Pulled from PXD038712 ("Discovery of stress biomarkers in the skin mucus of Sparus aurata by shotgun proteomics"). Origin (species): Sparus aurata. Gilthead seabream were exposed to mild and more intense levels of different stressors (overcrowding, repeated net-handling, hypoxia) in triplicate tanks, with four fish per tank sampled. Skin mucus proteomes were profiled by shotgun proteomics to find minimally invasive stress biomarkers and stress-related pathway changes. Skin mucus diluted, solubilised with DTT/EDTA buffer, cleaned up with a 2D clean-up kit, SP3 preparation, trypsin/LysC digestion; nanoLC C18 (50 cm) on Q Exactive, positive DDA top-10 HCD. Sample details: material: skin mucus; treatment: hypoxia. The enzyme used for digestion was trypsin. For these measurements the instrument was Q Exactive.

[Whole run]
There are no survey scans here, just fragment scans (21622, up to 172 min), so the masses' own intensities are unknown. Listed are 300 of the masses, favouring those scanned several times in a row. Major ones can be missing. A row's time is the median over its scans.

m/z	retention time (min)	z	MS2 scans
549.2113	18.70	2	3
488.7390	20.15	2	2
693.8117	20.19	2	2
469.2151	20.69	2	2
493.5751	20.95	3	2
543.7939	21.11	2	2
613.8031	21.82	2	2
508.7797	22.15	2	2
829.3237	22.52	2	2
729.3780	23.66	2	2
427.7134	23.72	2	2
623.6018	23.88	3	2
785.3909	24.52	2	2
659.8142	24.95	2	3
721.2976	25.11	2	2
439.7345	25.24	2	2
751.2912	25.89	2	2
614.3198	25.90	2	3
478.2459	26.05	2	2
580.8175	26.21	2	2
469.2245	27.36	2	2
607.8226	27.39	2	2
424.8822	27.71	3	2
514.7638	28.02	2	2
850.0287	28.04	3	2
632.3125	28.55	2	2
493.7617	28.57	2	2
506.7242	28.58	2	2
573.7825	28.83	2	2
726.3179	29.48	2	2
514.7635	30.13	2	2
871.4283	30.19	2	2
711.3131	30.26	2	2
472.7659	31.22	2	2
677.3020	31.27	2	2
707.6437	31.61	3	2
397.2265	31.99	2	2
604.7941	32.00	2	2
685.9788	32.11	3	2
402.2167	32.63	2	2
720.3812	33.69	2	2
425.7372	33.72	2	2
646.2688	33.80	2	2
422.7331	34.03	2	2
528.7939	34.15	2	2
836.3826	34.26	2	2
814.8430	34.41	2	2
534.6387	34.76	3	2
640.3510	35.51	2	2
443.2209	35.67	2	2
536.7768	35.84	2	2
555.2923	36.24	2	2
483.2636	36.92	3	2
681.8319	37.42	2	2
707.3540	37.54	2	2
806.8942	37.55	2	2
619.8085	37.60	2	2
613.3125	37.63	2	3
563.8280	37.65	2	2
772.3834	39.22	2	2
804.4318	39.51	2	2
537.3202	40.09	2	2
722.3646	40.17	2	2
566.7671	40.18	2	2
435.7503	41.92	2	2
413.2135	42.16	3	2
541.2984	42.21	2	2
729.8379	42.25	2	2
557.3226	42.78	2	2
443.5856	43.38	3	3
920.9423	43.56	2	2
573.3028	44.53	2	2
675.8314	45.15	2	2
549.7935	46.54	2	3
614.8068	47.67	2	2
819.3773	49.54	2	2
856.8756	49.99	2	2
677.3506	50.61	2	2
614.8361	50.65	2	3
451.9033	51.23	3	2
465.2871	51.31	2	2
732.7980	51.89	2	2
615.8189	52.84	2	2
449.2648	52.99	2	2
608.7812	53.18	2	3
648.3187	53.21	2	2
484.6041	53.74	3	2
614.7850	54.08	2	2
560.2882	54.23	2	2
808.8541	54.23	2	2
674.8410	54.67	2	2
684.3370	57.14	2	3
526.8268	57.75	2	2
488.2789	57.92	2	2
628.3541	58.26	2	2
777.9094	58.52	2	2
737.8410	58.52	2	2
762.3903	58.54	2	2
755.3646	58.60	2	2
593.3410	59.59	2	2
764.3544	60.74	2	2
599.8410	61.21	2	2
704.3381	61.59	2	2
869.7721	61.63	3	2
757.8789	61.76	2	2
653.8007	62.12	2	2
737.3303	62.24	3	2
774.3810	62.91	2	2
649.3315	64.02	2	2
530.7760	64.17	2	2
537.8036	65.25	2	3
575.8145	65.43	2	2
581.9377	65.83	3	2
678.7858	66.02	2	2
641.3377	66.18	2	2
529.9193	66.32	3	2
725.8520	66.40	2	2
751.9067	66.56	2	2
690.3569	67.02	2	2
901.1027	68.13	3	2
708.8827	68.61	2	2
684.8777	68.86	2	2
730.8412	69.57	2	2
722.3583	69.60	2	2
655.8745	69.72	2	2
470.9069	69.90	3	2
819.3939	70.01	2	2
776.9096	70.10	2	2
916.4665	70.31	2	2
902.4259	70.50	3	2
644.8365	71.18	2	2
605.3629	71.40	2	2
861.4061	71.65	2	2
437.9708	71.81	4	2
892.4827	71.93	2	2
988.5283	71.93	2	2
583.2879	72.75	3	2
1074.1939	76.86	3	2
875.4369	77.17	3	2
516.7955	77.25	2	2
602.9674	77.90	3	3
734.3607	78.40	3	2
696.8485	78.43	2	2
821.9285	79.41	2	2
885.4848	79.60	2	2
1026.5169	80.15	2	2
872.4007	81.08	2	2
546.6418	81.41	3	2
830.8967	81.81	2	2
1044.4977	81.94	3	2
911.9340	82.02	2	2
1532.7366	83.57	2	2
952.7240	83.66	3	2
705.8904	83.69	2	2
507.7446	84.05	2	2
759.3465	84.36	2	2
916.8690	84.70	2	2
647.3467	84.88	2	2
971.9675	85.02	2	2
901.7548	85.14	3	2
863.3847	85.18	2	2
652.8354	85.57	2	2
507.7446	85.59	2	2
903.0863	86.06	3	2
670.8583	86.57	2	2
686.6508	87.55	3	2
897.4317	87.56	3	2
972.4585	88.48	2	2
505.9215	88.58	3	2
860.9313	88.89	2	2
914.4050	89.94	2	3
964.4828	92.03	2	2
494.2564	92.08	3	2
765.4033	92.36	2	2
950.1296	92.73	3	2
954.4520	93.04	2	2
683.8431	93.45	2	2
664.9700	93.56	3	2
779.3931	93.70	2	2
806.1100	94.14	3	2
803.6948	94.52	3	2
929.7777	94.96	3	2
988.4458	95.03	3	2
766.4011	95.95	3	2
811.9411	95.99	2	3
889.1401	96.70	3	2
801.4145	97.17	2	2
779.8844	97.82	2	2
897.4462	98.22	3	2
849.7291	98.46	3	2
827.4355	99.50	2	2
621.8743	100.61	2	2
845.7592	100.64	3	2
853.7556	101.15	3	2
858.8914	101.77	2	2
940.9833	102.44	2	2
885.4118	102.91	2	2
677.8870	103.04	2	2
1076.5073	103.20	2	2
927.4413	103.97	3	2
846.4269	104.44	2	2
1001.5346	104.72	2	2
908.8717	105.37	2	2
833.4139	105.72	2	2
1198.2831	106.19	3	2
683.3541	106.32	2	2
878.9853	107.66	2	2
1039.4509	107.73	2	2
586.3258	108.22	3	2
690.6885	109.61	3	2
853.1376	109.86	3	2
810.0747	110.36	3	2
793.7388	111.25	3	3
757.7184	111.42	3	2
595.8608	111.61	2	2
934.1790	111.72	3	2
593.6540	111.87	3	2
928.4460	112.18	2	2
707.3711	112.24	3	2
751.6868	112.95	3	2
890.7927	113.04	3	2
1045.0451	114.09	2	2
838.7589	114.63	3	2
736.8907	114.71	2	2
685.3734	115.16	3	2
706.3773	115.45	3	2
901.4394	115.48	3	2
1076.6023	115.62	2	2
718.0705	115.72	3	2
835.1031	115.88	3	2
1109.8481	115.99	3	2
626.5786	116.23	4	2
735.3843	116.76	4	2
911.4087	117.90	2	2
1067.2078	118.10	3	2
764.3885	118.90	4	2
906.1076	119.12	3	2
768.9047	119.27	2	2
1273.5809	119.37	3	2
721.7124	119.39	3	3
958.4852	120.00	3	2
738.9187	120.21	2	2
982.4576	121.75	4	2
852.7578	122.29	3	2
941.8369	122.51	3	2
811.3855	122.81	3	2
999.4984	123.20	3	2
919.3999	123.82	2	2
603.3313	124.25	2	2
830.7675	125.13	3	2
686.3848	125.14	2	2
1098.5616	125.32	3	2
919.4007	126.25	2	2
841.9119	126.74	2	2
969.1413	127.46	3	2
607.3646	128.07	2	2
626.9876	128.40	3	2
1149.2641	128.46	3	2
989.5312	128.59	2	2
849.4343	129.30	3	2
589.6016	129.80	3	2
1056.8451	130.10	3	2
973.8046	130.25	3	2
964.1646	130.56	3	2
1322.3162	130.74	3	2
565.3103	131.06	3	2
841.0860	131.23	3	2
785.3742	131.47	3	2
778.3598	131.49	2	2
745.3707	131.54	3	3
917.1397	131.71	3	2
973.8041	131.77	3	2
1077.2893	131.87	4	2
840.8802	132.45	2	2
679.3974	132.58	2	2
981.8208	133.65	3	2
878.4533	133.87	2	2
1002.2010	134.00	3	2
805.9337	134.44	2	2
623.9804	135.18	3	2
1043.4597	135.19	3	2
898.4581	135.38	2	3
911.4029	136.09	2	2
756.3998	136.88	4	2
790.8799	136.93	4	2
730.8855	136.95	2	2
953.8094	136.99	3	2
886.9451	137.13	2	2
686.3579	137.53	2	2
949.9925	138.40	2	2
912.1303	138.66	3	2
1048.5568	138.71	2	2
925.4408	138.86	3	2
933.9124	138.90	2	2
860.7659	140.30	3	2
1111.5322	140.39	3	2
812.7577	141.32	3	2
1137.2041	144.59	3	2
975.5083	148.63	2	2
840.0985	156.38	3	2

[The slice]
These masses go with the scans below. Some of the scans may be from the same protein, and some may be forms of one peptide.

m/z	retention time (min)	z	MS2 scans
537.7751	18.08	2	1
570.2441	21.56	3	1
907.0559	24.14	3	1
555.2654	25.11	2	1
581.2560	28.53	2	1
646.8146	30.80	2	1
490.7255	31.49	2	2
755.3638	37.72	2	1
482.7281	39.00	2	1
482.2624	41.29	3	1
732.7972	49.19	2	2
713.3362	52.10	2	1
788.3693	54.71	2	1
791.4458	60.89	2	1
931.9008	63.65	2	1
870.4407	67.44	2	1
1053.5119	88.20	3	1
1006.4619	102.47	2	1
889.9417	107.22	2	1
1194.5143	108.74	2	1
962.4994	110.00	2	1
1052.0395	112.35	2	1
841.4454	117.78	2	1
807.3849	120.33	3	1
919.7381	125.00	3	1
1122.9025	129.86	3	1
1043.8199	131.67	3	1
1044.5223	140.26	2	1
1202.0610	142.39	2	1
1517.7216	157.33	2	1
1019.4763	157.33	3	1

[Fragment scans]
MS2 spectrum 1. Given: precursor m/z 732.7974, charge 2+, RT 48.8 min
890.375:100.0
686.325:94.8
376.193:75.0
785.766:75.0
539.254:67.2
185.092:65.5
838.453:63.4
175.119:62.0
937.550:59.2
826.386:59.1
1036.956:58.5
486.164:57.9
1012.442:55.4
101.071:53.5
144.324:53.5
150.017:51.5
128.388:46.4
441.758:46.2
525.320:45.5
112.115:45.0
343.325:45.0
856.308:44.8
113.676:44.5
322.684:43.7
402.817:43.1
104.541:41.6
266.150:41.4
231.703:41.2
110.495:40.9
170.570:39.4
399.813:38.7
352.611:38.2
Possible identities:
- EMQDAGM[Oxidation]FYSNR (confidence 0.90)
Fragment assignments: 175.119 = y1, 376.193 = y3, 539.254 = y4, 686.325 = y5, 890.375 = y7, 826.386 = y7-CH4SO, 1012.442 = y9-CH4SO, 486.164 = b4-H2O, 101.071 = immonium Q

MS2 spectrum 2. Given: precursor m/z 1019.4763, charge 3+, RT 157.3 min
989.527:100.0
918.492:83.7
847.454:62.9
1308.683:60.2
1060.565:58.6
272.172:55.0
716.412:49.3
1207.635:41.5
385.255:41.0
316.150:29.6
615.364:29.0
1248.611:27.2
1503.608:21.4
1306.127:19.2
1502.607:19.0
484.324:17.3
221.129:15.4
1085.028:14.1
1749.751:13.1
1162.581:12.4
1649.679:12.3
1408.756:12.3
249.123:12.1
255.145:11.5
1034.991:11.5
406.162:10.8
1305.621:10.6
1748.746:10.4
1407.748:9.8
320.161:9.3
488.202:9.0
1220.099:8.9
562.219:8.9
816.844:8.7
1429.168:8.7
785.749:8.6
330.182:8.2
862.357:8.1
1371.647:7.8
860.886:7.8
Possible identities:
- SLDMDGNGVVSFEEFVTFAAAMTMVLPR with a sodium ion in place of a proton (+21.982 Da) (unlocalised) (confidence 0.90)
Fragment assignments: 272.172 = y2, 385.255 = y3, 484.324 = y4, 615.364 = y5, 716.412 = y6, 847.454 = y7, 918.492 = y8, 989.527 = y9, 1060.565 = y10, 1207.635 = y11, 1308.683 = y12, 1407.748 = y13, 1034.991 = y18 2+, 1162.581 = y21 2+, 1305.621 = y24 2+, 316.150 = b3, 562.219 = b5, 1502.607 = b14, 1649.679 = b15, 1748.746 = b16, 255.145 = y2-NH3, 221.129 = int(TF-CO), 249.123 = int(TF), 320.161 = int(TFA), 1306.127 = y24 2+ iso1, 1408.756 = y13 iso1, 1503.608 = b14 iso1, 1749.751 = b16 iso1

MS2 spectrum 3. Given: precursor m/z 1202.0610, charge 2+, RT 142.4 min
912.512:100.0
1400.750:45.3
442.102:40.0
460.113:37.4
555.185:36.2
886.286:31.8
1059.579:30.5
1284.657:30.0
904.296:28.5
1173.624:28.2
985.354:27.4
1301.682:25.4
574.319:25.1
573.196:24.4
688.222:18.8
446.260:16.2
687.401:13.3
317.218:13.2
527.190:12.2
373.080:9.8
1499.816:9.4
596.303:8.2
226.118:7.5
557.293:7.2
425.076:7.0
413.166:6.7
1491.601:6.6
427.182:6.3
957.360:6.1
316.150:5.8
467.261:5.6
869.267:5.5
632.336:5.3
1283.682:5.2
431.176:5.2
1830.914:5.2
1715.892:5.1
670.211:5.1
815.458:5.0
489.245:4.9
Possible identities:
- C[Carbamidomethyl]N[Ammonia-loss]DSLDDTVVQNFPQIQEGLK (confidence 0.75)
Fragment assignments: 317.218 = y3, 446.260 = y4, 574.319 = y5, 687.401 = y6, 815.458 = y7, 912.512 = y8, 1059.579 = y9, 1173.624 = y10, 1301.682 = y11, 1400.750 = y12, 1499.816 = y13, 1715.892 = y15, 1830.914 = y16, 373.080 = b3, 460.113 = b4, 573.196 = b5, 688.222 = b6, 904.296 = b8, 1491.601 = b13, 557.293 = y5-NH3, 1283.682 = y11-H2O, 1284.657 = y11-NH3, 442.102 = b4-H2O, 555.185 = b5-H2O, 670.211 = b6-H2O, 886.286 = b8-H2O, 985.354 = b9-H2O, 226.118 = int(PQ), 316.150 = int(DSL), 413.166 = int(N[Ammonia-loss]DSL), 431.176 = int(DSLD), 467.261 = int(PQIQ), 489.245 = int(VQNF), 596.303 = int(PQIQE)

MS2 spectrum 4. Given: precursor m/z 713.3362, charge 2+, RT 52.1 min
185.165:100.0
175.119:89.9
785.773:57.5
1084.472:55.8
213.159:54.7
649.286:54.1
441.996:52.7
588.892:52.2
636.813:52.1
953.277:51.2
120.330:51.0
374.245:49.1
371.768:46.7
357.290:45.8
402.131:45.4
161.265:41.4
Possible identities:
- LVEC[Carbamidomethyl]QYELTDR (confidence 0.70)
Fragment assignments: 175.119 = y1, 1084.472 = y8, 213.159 = b2, 185.165 = a2

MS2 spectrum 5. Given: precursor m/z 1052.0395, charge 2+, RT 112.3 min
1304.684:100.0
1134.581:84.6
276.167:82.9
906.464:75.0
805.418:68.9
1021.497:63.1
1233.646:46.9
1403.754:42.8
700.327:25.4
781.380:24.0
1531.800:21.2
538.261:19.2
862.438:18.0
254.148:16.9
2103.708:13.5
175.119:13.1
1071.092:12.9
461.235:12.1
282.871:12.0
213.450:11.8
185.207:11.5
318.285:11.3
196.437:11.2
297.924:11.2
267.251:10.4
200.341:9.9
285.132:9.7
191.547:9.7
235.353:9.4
Possible identities:
- ATVDGQQVAVIDTPGLFDTR (confidence 0.99)
Fragment assignments: 175.119 = y1, 276.167 = y2, 538.261 = y4, 805.418 = y7, 906.464 = y8, 1021.497 = y9, 1134.581 = y10, 1233.646 = y11, 1304.684 = y12, 1403.754 = y13, 1531.800 = y14, 700.327 = b7, 254.148 = b3-H2O, 781.380 = b8-H2O

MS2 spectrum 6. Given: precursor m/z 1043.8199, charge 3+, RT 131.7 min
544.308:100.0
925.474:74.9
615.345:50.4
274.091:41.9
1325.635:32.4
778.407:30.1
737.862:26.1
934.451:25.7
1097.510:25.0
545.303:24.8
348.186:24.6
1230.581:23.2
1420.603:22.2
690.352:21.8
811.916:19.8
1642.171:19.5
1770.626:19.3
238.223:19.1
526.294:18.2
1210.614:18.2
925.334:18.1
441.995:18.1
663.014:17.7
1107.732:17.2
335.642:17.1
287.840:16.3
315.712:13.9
Possible identities:
- KPTETYDVYC[Carbamidomethyl]YVDGLDGEVFYAPVSNK (confidence 0.90)
Fragment assignments: 348.186 = y3, 544.308 = y5, 615.345 = y6, 778.407 = y7, 925.474 = y8, 1210.614 = y11, 1325.635 = y12, 934.451 = b8, 1097.510 = b9, 1420.603 = b11, 526.294 = y5-H2O

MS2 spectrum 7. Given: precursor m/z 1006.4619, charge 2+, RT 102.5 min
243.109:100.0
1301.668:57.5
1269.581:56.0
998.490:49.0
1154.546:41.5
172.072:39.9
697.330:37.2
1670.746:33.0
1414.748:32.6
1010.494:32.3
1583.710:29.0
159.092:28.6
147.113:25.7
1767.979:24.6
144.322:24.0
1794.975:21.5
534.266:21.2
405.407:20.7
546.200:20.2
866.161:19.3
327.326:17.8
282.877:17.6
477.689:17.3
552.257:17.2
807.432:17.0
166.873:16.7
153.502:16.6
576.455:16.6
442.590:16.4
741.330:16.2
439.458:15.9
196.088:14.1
Possible identities:
- GNAVSWQDGSALEYSNWK (confidence 0.99)
Fragment assignments: 147.113 = y1, 534.266 = y4, 697.330 = y5, 1010.494 = y8, 1154.546 = y10, 1269.581 = y11, 1583.710 = y13, 1670.746 = y14, 172.072 = b2, 243.109 = b3, 159.092 = immonium W

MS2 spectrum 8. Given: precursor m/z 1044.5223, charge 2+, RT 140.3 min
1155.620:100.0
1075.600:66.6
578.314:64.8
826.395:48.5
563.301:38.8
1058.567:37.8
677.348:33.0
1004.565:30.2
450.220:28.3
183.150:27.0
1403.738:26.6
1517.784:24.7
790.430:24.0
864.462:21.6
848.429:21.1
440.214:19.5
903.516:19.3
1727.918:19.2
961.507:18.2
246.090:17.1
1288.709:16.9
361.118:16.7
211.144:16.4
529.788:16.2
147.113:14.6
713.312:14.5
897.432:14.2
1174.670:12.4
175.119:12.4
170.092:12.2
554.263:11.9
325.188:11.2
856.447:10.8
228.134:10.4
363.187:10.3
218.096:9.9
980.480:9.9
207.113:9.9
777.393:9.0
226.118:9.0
Possible identities:
- NMDPLNDNVATLLNLSTDK (confidence 0.99)
Fragment assignments: 147.113 = y1, 363.187 = y3, 450.220 = y4, 563.301 = y5, 677.348 = y6, 790.430 = y7, 903.516 = y8, 1004.565 = y9, 1075.600 = y10, 1174.670 = y11, 1288.709 = y12, 1403.738 = y13, 1517.784 = y14, 1727.918 = y16, 864.462 = y16 2+, 246.090 = b2, 361.118 = b3, 1058.567 = y10-NH3, 529.788 = y10-NH3 2+, 218.096 = a2, 183.150 = int(PL-CO), 211.144 = int(PL), 228.134 = int(LN), 325.188 = int(PLN), 440.214 = int(DPLN)
Apparently also in the isolation window: AYYNLLNQVAPKGDEEGIPPIAVDMSGLR, charge 3, m/z 1044.20; its peaks: 175.119 = y1, 777.393 = y7, 848.429 = y8, 980.480 = b8, 1155.620 = y11

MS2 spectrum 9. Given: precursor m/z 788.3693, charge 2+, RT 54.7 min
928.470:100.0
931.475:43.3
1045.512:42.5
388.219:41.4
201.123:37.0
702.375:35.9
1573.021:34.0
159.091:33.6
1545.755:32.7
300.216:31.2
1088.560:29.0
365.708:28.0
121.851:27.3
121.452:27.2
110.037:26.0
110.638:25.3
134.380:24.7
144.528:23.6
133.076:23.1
Possible identities:
- ESWQNEEVSVSGPK (confidence 0.60)
Fragment assignments: 388.219 = y4, 931.475 = y9, 1045.512 = y10, 159.091 = immonium W

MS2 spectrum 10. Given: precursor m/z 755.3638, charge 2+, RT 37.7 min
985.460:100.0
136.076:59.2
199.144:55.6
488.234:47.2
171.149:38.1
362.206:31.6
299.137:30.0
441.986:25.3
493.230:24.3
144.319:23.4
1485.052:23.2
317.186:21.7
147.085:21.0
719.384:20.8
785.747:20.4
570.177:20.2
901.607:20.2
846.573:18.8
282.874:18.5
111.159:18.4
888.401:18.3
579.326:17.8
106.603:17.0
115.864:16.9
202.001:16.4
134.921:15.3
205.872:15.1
Possible identities:
- VVYYPASGGQPDEK (confidence 0.90)
Fragment assignments: 488.234 = y4, 888.401 = y9, 985.460 = y10, 493.230 = y10 2+, 199.144 = b2, 362.206 = b3, 171.149 = a2, 136.076 = immonium Y

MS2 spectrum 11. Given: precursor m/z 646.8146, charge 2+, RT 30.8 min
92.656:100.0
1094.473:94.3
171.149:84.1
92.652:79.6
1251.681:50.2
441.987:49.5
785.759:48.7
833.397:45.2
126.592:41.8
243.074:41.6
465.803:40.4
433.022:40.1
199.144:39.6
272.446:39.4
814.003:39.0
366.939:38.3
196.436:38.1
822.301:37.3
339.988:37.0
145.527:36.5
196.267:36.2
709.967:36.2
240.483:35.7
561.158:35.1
Possible identities:
- VVTC[Carbamidomethyl]AEDETLR (confidence 0.35)
Fragment assignments: 833.397 = y7, 1094.473 = y9, 199.144 = b2, 171.149 = a2

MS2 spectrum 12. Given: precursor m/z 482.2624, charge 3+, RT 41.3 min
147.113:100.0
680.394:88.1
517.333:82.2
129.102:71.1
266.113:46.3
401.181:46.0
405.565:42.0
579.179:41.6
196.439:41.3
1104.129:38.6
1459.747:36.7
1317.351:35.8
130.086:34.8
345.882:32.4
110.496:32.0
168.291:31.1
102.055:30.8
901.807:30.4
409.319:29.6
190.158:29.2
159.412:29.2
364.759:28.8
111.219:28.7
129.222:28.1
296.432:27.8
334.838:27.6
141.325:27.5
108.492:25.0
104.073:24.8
Possible identities: unassigned

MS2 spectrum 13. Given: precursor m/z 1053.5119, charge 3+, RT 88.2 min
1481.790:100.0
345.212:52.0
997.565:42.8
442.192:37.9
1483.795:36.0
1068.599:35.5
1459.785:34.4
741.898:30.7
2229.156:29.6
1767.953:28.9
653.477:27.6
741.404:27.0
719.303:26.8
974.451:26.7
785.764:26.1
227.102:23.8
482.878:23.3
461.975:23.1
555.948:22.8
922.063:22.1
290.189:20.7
Possible identities:
- QNSSTDDLLSSSPESQPGGTTAPTNVLQPTK isolated at M+1 (confidence 0.60)
Fragment assignments: 345.212 = y3, 997.565 = y9, 1068.599 = y10, 1481.790 = y15, 741.404 = y15 2+, 974.451 = b9, 227.102 = int(PE), 442.192 = int(PESQ)

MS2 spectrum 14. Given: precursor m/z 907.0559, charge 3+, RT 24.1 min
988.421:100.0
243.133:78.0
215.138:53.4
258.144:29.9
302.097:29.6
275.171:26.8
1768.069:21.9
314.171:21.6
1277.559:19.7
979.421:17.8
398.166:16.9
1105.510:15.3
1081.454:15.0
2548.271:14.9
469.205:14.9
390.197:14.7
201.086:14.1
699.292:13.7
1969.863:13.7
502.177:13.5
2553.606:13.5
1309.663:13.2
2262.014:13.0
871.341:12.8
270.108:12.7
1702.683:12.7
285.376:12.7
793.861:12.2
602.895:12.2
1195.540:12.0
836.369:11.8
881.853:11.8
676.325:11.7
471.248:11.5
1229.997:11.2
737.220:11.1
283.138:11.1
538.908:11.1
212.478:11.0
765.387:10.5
Possible identities:
- IEAEDGEPGDQATEGDADKDTNADQK (confidence 0.90)
Fragment assignments: 275.171 = y2, 390.197 = y3, 676.325 = y6, 1105.510 = y10, 1277.559 = y12, 988.421 = y19 2+, 1081.454 = y21 2+, 243.133 = b2, 314.171 = b3, 258.144 = y2-NH3, 979.421 = y19-H2O 2+, 1229.997 = y24-H2O 2+, 215.138 = a2, 201.086 = int(EA), 270.108 = int(PGD), 302.097 = int(EDG), 398.166 = int(PGDQ), 469.205 = int(PGDQA)

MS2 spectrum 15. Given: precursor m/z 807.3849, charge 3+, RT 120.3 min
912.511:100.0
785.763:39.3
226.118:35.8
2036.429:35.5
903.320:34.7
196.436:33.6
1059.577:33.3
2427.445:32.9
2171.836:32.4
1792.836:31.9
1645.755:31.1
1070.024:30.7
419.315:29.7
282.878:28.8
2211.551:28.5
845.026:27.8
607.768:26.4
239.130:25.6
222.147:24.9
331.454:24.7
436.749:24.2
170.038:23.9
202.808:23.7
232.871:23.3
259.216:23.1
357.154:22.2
Possible identities:
- C[Carbamidomethyl]NDSLDDTVVQNFPQIQEGLK (confidence 0.60)
Fragment assignments: 912.511 = y8, 1059.577 = y9, 903.320 = b8-H2O

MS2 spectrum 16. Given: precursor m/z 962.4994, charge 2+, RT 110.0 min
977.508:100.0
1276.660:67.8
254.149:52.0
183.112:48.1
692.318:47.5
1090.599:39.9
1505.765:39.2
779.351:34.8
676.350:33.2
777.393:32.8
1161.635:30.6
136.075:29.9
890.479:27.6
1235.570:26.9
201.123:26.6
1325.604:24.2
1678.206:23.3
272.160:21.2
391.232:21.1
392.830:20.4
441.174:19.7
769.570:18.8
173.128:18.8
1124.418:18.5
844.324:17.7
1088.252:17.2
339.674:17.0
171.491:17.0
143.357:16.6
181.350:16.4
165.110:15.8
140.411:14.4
Possible identities:
- VTAFTQDAISLTTGEELK (confidence 0.99)
Fragment assignments: 676.350 = y6, 777.393 = y7, 890.479 = y8, 977.508 = y9, 1090.599 = y10, 1161.635 = y11, 1276.660 = y12, 1505.765 = y14, 201.123 = b2, 272.160 = b3, 183.112 = b2-H2O, 254.149 = b3-H2O, 173.128 = a2

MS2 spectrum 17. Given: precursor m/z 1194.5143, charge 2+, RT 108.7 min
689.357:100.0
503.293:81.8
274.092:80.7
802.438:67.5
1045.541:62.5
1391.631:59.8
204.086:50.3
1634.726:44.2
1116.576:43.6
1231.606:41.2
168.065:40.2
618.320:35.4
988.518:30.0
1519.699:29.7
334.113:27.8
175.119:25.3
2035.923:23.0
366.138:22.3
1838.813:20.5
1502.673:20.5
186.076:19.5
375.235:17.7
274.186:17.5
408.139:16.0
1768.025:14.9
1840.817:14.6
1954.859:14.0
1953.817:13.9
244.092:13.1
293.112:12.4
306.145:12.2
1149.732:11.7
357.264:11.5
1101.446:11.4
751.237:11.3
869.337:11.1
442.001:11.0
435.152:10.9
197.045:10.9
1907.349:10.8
Possible identities:
- AAYEDGFDQC[Carbamidomethyl]DAGWIADQTVR (confidence 0.99)
Fragment assignments: 175.119 = y1, 274.186 = y2, 375.235 = y3, 503.293 = y4, 618.320 = y5, 689.357 = y6, 802.438 = y7, 988.518 = y8, 1045.541 = y9, 1116.576 = y10, 1231.606 = y11, 1391.631 = y12, 1519.699 = y13, 1634.726 = y14, 1838.813 = y16, 1953.817 = y17, 306.145 = b3, 869.337 = b8, 1502.673 = y13-NH3, 244.092 = int(DQ), 293.112 = int(YE), 408.139 = int(YED), 435.152 = int(DGFD)

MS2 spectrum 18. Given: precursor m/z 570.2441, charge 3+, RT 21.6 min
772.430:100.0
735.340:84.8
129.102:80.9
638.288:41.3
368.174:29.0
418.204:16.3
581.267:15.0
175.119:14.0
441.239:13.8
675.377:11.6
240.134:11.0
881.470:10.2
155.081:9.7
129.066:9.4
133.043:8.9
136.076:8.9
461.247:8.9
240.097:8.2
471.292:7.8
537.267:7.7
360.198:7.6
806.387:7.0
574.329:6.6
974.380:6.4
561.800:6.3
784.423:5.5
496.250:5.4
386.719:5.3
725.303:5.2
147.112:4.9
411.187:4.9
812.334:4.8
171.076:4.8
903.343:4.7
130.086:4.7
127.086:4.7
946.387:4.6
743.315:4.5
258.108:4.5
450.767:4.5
Possible identities:
- GSIHTC[Carbamidomethyl]SC[Carbamidomethyl]APGYGGER (confidence 0.99)
Fragment assignments: 175.119 = y1, 418.204 = y4, 581.267 = y5, 638.288 = y6, 735.340 = y7, 368.174 = y7 2+, 496.250 = b5, 743.315 = b7, 903.343 = b8, 974.380 = b9, 240.134 = b3-H2O, 725.303 = b7-H2O, 946.387 = a9, 127.086 = int(PG-CO), 155.081 = int(PG), 133.043 = immonium C(cam), 136.076 = immonium Y

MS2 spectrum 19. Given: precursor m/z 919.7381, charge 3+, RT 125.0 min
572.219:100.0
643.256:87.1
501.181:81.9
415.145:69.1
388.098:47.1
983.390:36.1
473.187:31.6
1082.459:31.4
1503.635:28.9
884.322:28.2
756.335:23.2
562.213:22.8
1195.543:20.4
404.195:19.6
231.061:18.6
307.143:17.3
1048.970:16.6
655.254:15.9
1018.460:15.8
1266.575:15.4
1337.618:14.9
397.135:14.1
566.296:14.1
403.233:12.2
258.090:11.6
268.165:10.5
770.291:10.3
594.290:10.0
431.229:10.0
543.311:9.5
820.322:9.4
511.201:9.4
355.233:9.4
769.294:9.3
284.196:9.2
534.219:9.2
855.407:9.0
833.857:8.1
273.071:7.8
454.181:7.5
Possible identities:
- [Gln->pyro-Glu]-QSTDFVPLGYYPEEHFTEETPC[Carbamidomethyl]K (confidence 0.90)
Fragment assignments: 307.143 = y2, 404.195 = y3, 1503.635 = y12, 833.857 = y13 2+, 1048.970 = y17 2+, 415.145 = b4, 562.213 = b5, 397.135 = b4-H2O, 534.219 = a5, 268.165 = int(PLG), 431.229 = int(PLGY), 594.290 = int(PLGYY)

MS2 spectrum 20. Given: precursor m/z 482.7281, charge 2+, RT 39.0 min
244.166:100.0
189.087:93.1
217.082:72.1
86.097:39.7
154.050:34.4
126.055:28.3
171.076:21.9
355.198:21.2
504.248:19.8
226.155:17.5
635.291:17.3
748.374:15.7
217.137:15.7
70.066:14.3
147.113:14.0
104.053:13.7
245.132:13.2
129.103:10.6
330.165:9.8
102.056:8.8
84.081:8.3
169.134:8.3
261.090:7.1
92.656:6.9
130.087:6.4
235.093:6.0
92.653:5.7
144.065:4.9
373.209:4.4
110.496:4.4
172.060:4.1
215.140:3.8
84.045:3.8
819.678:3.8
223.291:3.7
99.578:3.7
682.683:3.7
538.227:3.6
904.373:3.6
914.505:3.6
Possible identities:
- SELMMEPK (confidence 0.99)
Fragment assignments: 147.113 = y1, 244.166 = y2, 373.209 = y3, 504.248 = y4, 635.291 = y5, 748.374 = y6, 217.082 = b2, 330.165 = b3, 129.103 = y1-H2O, 130.087 = y1-NH3, 226.155 = y2-H2O, 355.198 = y3-H2O, 189.087 = a2, 217.137 = int(LM-CO), 245.132 = int(LM), 261.090 = int(ME), 70.066 = immonium P, 84.045 = immonium E-H2O, 84.081 = immonium K-NH3, 86.097 = immonium L/I, 102.056 = immonium E, 104.053 = immonium M

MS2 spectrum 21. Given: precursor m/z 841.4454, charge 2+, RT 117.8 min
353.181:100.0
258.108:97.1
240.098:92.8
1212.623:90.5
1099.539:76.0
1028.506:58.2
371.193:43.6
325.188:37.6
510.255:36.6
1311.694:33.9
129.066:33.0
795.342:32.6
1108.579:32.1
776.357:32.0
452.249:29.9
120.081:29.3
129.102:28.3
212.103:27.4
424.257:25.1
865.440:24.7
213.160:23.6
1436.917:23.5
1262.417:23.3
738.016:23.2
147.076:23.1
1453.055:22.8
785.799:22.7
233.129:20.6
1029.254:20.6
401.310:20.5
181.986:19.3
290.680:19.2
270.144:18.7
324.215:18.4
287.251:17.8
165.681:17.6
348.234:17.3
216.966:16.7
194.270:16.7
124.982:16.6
Possible identities:
- EQLVIAYNQLFESK (confidence 0.99)
Fragment assignments: 510.255 = y4, 865.440 = y7, 1028.506 = y8, 1099.539 = y9, 1212.623 = y10, 1311.694 = y11, 258.108 = b2, 371.193 = b3, 129.102 = y1-H2O, 240.098 = b2-H2O, 353.181 = b3-H2O, 452.249 = b4-H2O, 213.160 = int(LV), 120.081 = immonium F

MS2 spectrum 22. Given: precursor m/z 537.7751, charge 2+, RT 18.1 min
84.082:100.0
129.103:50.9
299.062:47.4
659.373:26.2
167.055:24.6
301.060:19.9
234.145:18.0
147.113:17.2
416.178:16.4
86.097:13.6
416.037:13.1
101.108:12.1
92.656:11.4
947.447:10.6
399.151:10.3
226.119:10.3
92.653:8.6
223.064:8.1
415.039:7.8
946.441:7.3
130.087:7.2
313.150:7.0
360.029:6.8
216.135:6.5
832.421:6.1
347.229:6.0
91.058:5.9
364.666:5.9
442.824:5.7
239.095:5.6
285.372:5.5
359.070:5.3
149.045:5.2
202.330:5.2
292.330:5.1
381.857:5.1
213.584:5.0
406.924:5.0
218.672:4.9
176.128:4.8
Possible identities:
- KDGDPNTLSK (confidence 0.99)
Fragment assignments: 147.113 = y1, 234.145 = y2, 347.229 = y3, 659.373 = y6, 946.441 = y9, 416.178 = b4, 364.666 = b7 2+, 129.103 = y1-H2O, 130.087 = y1-NH3, 226.119 = b2-H2O, 399.151 = b4-NH3, 101.108 = a1, 216.135 = a2, 313.150 = int(PNT), 84.082 = immonium K-NH3, 86.097 = immonium L/I

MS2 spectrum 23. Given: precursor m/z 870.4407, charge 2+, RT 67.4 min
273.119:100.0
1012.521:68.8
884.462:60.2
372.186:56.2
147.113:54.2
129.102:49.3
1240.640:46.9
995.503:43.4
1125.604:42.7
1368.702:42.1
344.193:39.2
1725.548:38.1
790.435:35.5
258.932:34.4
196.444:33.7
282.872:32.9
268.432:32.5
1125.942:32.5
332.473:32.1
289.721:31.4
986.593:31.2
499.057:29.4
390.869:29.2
Possible identities:
- ASNVQDIQGHMEAVIK (confidence 0.90)
Fragment assignments: 147.113 = y1, 884.462 = y8, 1012.521 = y9, 1125.604 = y10, 1240.640 = y11, 1368.702 = y12, 273.119 = b3, 372.186 = b4, 129.102 = y1-H2O, 995.503 = y9-NH3, 344.193 = a4

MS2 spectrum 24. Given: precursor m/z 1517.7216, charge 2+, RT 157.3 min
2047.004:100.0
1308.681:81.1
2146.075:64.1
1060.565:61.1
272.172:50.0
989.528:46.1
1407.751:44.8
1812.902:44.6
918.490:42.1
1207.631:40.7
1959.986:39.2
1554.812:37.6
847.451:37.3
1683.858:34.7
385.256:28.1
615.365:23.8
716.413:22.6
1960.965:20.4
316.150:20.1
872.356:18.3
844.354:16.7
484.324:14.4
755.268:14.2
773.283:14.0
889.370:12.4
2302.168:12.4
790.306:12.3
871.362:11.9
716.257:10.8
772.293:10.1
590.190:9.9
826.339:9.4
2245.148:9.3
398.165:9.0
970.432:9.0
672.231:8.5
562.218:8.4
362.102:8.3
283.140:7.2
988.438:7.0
Compared with scan 2, this peptide measures about 21.98 Da lighter. Recurring here: that scan's y6, y7, y8, y9, y10, y11, y12 and y13.
Possible identities:
- SLDMDGNGVVSFEEFVTFAAAMTMVLPR (confidence 0.99)
Fragment assignments: 272.172 = y2, 385.256 = y3, 484.324 = y4, 615.365 = y5, 716.413 = y6, 847.451 = y7, 918.490 = y8, 989.528 = y9, 1060.565 = y10, 1207.631 = y11, 1308.681 = y12, 1407.751 = y13, 1554.812 = y14, 1683.858 = y15, 1812.902 = y16, 1959.986 = y17, 2047.004 = y18, 2146.075 = y19, 2245.148 = y20, 2302.168 = y21, 316.150 = b3, 562.218 = b5, 790.306 = b8, 889.370 = b9, 988.438 = b10, 716.257 = b7-NH3, 772.293 = b8-H2O, 773.283 = b8-NH3, 871.362 = b9-H2O, 970.432 = b10-H2O, 362.102 = int(DMD)

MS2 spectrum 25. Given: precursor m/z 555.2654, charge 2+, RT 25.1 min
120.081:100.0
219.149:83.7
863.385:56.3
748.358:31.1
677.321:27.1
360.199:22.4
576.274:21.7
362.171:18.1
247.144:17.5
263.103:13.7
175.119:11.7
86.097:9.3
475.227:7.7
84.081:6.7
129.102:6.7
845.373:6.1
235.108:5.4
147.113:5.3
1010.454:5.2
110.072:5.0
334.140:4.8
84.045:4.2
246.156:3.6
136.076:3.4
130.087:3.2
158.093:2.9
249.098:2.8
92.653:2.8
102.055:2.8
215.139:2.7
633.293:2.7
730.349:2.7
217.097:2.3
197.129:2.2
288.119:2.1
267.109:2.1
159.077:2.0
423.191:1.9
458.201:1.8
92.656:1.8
Possible identities:
- VFDATTDNAR (confidence 0.99)
Fragment assignments: 175.119 = y1, 246.156 = y2, 360.199 = y3, 475.227 = y4, 576.274 = y5, 677.321 = y6, 748.358 = y7, 863.385 = y8, 1010.454 = y9, 247.144 = b2, 362.171 = b3, 158.093 = y1-NH3, 458.201 = y4-NH3, 730.349 = y7-H2O, 845.373 = y8-H2O, 423.191 = y8-H2O 2+, 219.149 = a2, 235.108 = int(FD-CO), 263.103 = int(FD), 288.119 = int(DAT), 334.140 = int(FDA), 120.081 = immonium F

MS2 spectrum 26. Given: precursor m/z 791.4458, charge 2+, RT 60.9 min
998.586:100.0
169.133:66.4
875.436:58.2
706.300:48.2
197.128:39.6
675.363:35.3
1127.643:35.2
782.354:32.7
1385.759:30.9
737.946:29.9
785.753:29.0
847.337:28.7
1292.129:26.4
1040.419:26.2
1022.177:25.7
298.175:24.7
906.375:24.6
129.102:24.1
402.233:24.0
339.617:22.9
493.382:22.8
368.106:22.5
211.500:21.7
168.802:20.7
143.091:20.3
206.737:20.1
Possible identities:
- PVTASQPILSSVGPTK (confidence 0.90)
Fragment assignments: 402.233 = y4, 675.363 = y7, 998.586 = y10, 1385.759 = y14, 197.128 = b2, 298.175 = b3, 129.102 = y1-H2O, 169.133 = a2

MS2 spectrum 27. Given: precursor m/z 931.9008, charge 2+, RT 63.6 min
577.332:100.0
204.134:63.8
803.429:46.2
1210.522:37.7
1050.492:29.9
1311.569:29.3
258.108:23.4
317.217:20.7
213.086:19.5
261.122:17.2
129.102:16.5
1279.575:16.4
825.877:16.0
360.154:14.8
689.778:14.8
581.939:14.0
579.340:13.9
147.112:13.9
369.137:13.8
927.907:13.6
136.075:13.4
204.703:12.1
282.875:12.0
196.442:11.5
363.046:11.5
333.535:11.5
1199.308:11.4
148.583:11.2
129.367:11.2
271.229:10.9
Possible identities:
- SSTEFTC[Carbamidomethyl]SC[Carbamidomethyl]PEPYIGK (confidence 0.99)
Fragment assignments: 147.112 = y1, 204.134 = y2, 317.217 = y3, 577.332 = y5, 803.429 = y7, 1050.492 = y9, 1210.522 = y10, 1311.569 = y11, 129.102 = y1-H2O, 258.108 = b3-H2O, 261.122 = int(PY), 136.075 = immonium Y

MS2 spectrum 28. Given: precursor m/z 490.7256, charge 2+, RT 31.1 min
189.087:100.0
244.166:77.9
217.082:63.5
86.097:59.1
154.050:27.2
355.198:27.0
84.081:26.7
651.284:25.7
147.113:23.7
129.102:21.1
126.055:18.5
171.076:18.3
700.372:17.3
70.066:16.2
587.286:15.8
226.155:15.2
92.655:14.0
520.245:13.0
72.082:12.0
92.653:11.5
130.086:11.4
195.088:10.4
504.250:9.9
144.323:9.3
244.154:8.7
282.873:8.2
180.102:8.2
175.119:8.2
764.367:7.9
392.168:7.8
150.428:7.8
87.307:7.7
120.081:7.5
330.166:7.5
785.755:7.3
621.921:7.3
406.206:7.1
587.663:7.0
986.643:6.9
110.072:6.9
Against scan 20, this peptide measures about 16.00 Da heavier. Shared peaks include scan 20's b2, b3, y1 and y2. Shifted by that mass: that scan's y4 to 520.245, y5 to 651.284, y6 to 764.367.
Possible identities:
- SELMM[Oxidation]EPK (confidence 0.60)
- SELM[Oxidation]MEPK (confidence 0.40)
Too few site-determining ions to place the modification firmly.
Fragment assignments (first sequence): 147.113 = y1, 244.166 = y2, 520.245 = y4, 651.284 = y5, 764.367 = y6, 217.082 = b2, 330.166 = b3, 129.102 = y1-H2O, 130.086 = y1-NH3, 226.155 = y2-H2O, 355.198 = y3-H2O, 587.286 = y5-CH4SO, 700.372 = y6-CH4SO, 189.087 = a2, 392.168 = int(LMM[Oxidation]), 70.066 = immonium P, 84.081 = immonium K-NH3, 86.097 = immonium L/I

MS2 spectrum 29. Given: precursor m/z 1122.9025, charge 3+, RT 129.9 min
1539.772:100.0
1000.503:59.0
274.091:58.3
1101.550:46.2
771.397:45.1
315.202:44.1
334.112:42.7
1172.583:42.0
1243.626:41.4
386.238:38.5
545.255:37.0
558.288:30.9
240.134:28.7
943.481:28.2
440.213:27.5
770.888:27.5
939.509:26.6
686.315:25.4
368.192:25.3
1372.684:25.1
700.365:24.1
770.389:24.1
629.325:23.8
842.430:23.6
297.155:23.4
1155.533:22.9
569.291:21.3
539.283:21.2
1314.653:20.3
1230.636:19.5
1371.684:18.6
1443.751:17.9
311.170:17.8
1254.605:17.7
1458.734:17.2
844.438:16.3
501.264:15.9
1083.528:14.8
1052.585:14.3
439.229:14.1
Possible identities:
- ALTSVDIGSLIC[Carbamidomethyl]NVGAGGAAPAGAAATGTAAAAGDAPAK (confidence 0.99)
Fragment assignments: 315.202 = y3, 386.238 = y4, 501.264 = y5, 558.288 = y6, 629.325 = y7, 700.365 = y8, 771.397 = y9, 842.430 = y10, 943.481 = y11, 1000.503 = y12, 1101.550 = y13, 1172.583 = y14, 1243.626 = y15, 1314.653 = y16, 1371.684 = y17, 1539.772 = y19, 770.389 = y19 2+, 844.438 = b9, 1230.636 = b12, 1443.751 = b14, 569.291 = b6-H2O, 939.509 = b10-H2O, 240.134 = int(AAP), 297.155 = int(GAAP), 311.170 = int(AAPA), 368.192 = int(PAGAA), 439.229 = int(PAGAAA), 770.888 = y19 2+ iso1, 1372.684 = y17 iso1

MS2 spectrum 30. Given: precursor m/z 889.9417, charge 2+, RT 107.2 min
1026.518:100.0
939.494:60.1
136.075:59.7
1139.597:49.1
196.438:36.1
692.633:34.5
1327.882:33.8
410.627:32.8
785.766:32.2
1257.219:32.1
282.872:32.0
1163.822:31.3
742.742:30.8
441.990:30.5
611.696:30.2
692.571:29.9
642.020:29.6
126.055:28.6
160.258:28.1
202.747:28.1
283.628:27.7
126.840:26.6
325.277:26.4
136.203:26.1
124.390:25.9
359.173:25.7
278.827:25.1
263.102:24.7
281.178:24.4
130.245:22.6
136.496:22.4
Possible identities:
- FDRGYISPYFINSAK isolated at M+1 (confidence 0.60)
Fragment assignments: 939.494 = y8, 1026.518 = y9, 1139.597 = y10, 263.102 = b2, 136.075 = immonium Y

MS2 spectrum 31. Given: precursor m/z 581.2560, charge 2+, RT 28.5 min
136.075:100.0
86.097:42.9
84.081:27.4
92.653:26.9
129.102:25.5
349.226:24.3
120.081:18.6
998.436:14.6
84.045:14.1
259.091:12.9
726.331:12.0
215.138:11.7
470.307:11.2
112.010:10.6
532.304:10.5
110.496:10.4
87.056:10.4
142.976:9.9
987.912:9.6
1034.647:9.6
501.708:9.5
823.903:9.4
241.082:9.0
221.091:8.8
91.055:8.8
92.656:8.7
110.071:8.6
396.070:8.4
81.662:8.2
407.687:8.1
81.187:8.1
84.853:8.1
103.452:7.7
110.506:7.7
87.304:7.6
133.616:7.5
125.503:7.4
Possible identities:
- YGNTDEFTSK (confidence 0.90)
Fragment assignments: 726.331 = y6, 998.436 = y9, 221.091 = b2, 129.102 = y1-H2O, 84.045 = immonium E-H2O, 84.081 = immonium K-NH3, 87.056 = immonium N, 120.081 = immonium F, 136.075 = immonium Y

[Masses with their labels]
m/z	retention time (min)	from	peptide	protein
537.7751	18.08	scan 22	KDGDPNTLSK	EF-hand domain-containing protein (A0A671W847)
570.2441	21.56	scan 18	GSIHTC[Carbamidomethyl]SC[Carbamidomethyl]APGYGGER	Versican core protein (A0A671YAQ8)
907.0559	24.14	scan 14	IEAEDGEPGDQATEGDADKDTNADQK	HNRNPU
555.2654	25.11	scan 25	VFDATTDNAR	Keratin 18a, tandem duplicate 1 (A0A671U6B7) (or a close relative)
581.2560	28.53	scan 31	YGNTDEFTSK	svild
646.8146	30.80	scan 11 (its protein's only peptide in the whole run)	VVTC[Carbamidomethyl]AEDETLR (only a guess)	CPSF3, if the peptide is right (rests on one peptide)
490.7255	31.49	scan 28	SELMM[Oxidation]EPK (site uncertain)	EF-hand domain-containing protein (A0A671W847)
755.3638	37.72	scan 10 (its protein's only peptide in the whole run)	VVYYPASGGQPDEK	COL14A1 (rests on one peptide)
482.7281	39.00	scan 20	SELMMEPK	EF-hand domain-containing protein (A0A671W847)
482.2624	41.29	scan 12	unknown	-
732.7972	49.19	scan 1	EMQDAGM[Oxidation]FYSNR	CAP1
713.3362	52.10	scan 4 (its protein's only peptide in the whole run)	LVEC[Carbamidomethyl]QYELTDR (uncertain)	GIT1, if the peptide is right (rests on one peptide)
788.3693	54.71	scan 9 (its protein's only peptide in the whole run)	ESWQNEEVSVSGPK (uncertain)	SF3B2, if the peptide is right (rests on one peptide)
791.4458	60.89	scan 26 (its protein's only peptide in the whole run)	PVTASQPILSSVGPTK	HECTD1 (rests on one peptide)
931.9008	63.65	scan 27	SSTEFTC[Carbamidomethyl]SC[Carbamidomethyl]PEPYIGK	trypsin (A0A671WWD0)
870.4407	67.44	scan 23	ASNVQDIQGHMEAVIK	Neoverrucotoxin subunit beta-like (A0A671Y352)
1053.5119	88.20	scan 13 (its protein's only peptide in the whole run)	QNSSTDDLLSSSPESQPGGTTAPTNVLQPTK isolated at M+1 (uncertain)	PTPN23, if the peptide is right (rests on one peptide)
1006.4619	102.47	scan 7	GNAVSWQDGSALEYSNWK	LY75
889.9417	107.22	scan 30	FDRGYISPYFINSAK isolated at M+1 (uncertain)	HSPD1, if the peptide is right
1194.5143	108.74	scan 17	AAYEDGFDQC[Carbamidomethyl]DAGWIADQTVR	Versican core protein (A0A671YAQ8)
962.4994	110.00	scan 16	VTAFTQDAISLTTGEELK	Mx3
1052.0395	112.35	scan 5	ATVDGQQVAVIDTPGLFDTR	GTPase IMAP family member 4-like (A0A671XD59)
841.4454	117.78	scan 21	EQLVIAYNQLFESK	FKBP3
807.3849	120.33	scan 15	C[Carbamidomethyl]NDSLDDTVVQNFPQIQEGLK (uncertain)	Neoverrucotoxin subunit beta-like (A0A671Y352), if the peptide is right
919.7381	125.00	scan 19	[Gln->pyro-Glu]-QSTDFVPLGYYPEEHFTEETPC[Carbamidomethyl]K	Lipoxygenase domain-containing protein (A0A671X1L3)
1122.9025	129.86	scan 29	ALTSVDIGSLIC[Carbamidomethyl]NVGAGGAAPAGAAATGTAAAAGDAPAK	RPLP1
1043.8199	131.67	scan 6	KPTETYDVYC[Carbamidomethyl]YVDGLDGEVFYAPVSNK	Versican core protein (A0A671YAQ8)
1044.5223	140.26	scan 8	NMDPLNDNVATLLNLSTDK	MYH9
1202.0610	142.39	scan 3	C[Carbamidomethyl]N[Ammonia-loss]DSLDDTVVQNFPQIQEGLK (uncertain)	Neoverrucotoxin subunit beta-like (A0A671Y352), if the peptide is right
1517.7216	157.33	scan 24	SLDMDGNGVVSFEEFVTFAAAMTMVLPR	EF-hand domain-containing protein (A0A671W847)
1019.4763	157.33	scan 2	SLDMDGNGVVSFEEFVTFAAAMTMVLPR, carrying a sodium ion in place of a proton (+21.982 Da) at an undetermined site	EF-hand domain-containing protein (A0A671W847)

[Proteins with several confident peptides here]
- Scans 2, 20, 22, 24 and 28: 3 peptides of EF-hand domain-containing protein (A0A671W847). These scans cover residues 21-30, 39-46 and 56-83 of its 88 residues.
- Scans 6, 17 and 18: 3 peptides of Versican core protein (A0A671YAQ8). These scans cover residues 183-203, 230-256 and 363-378 of its 632 residues.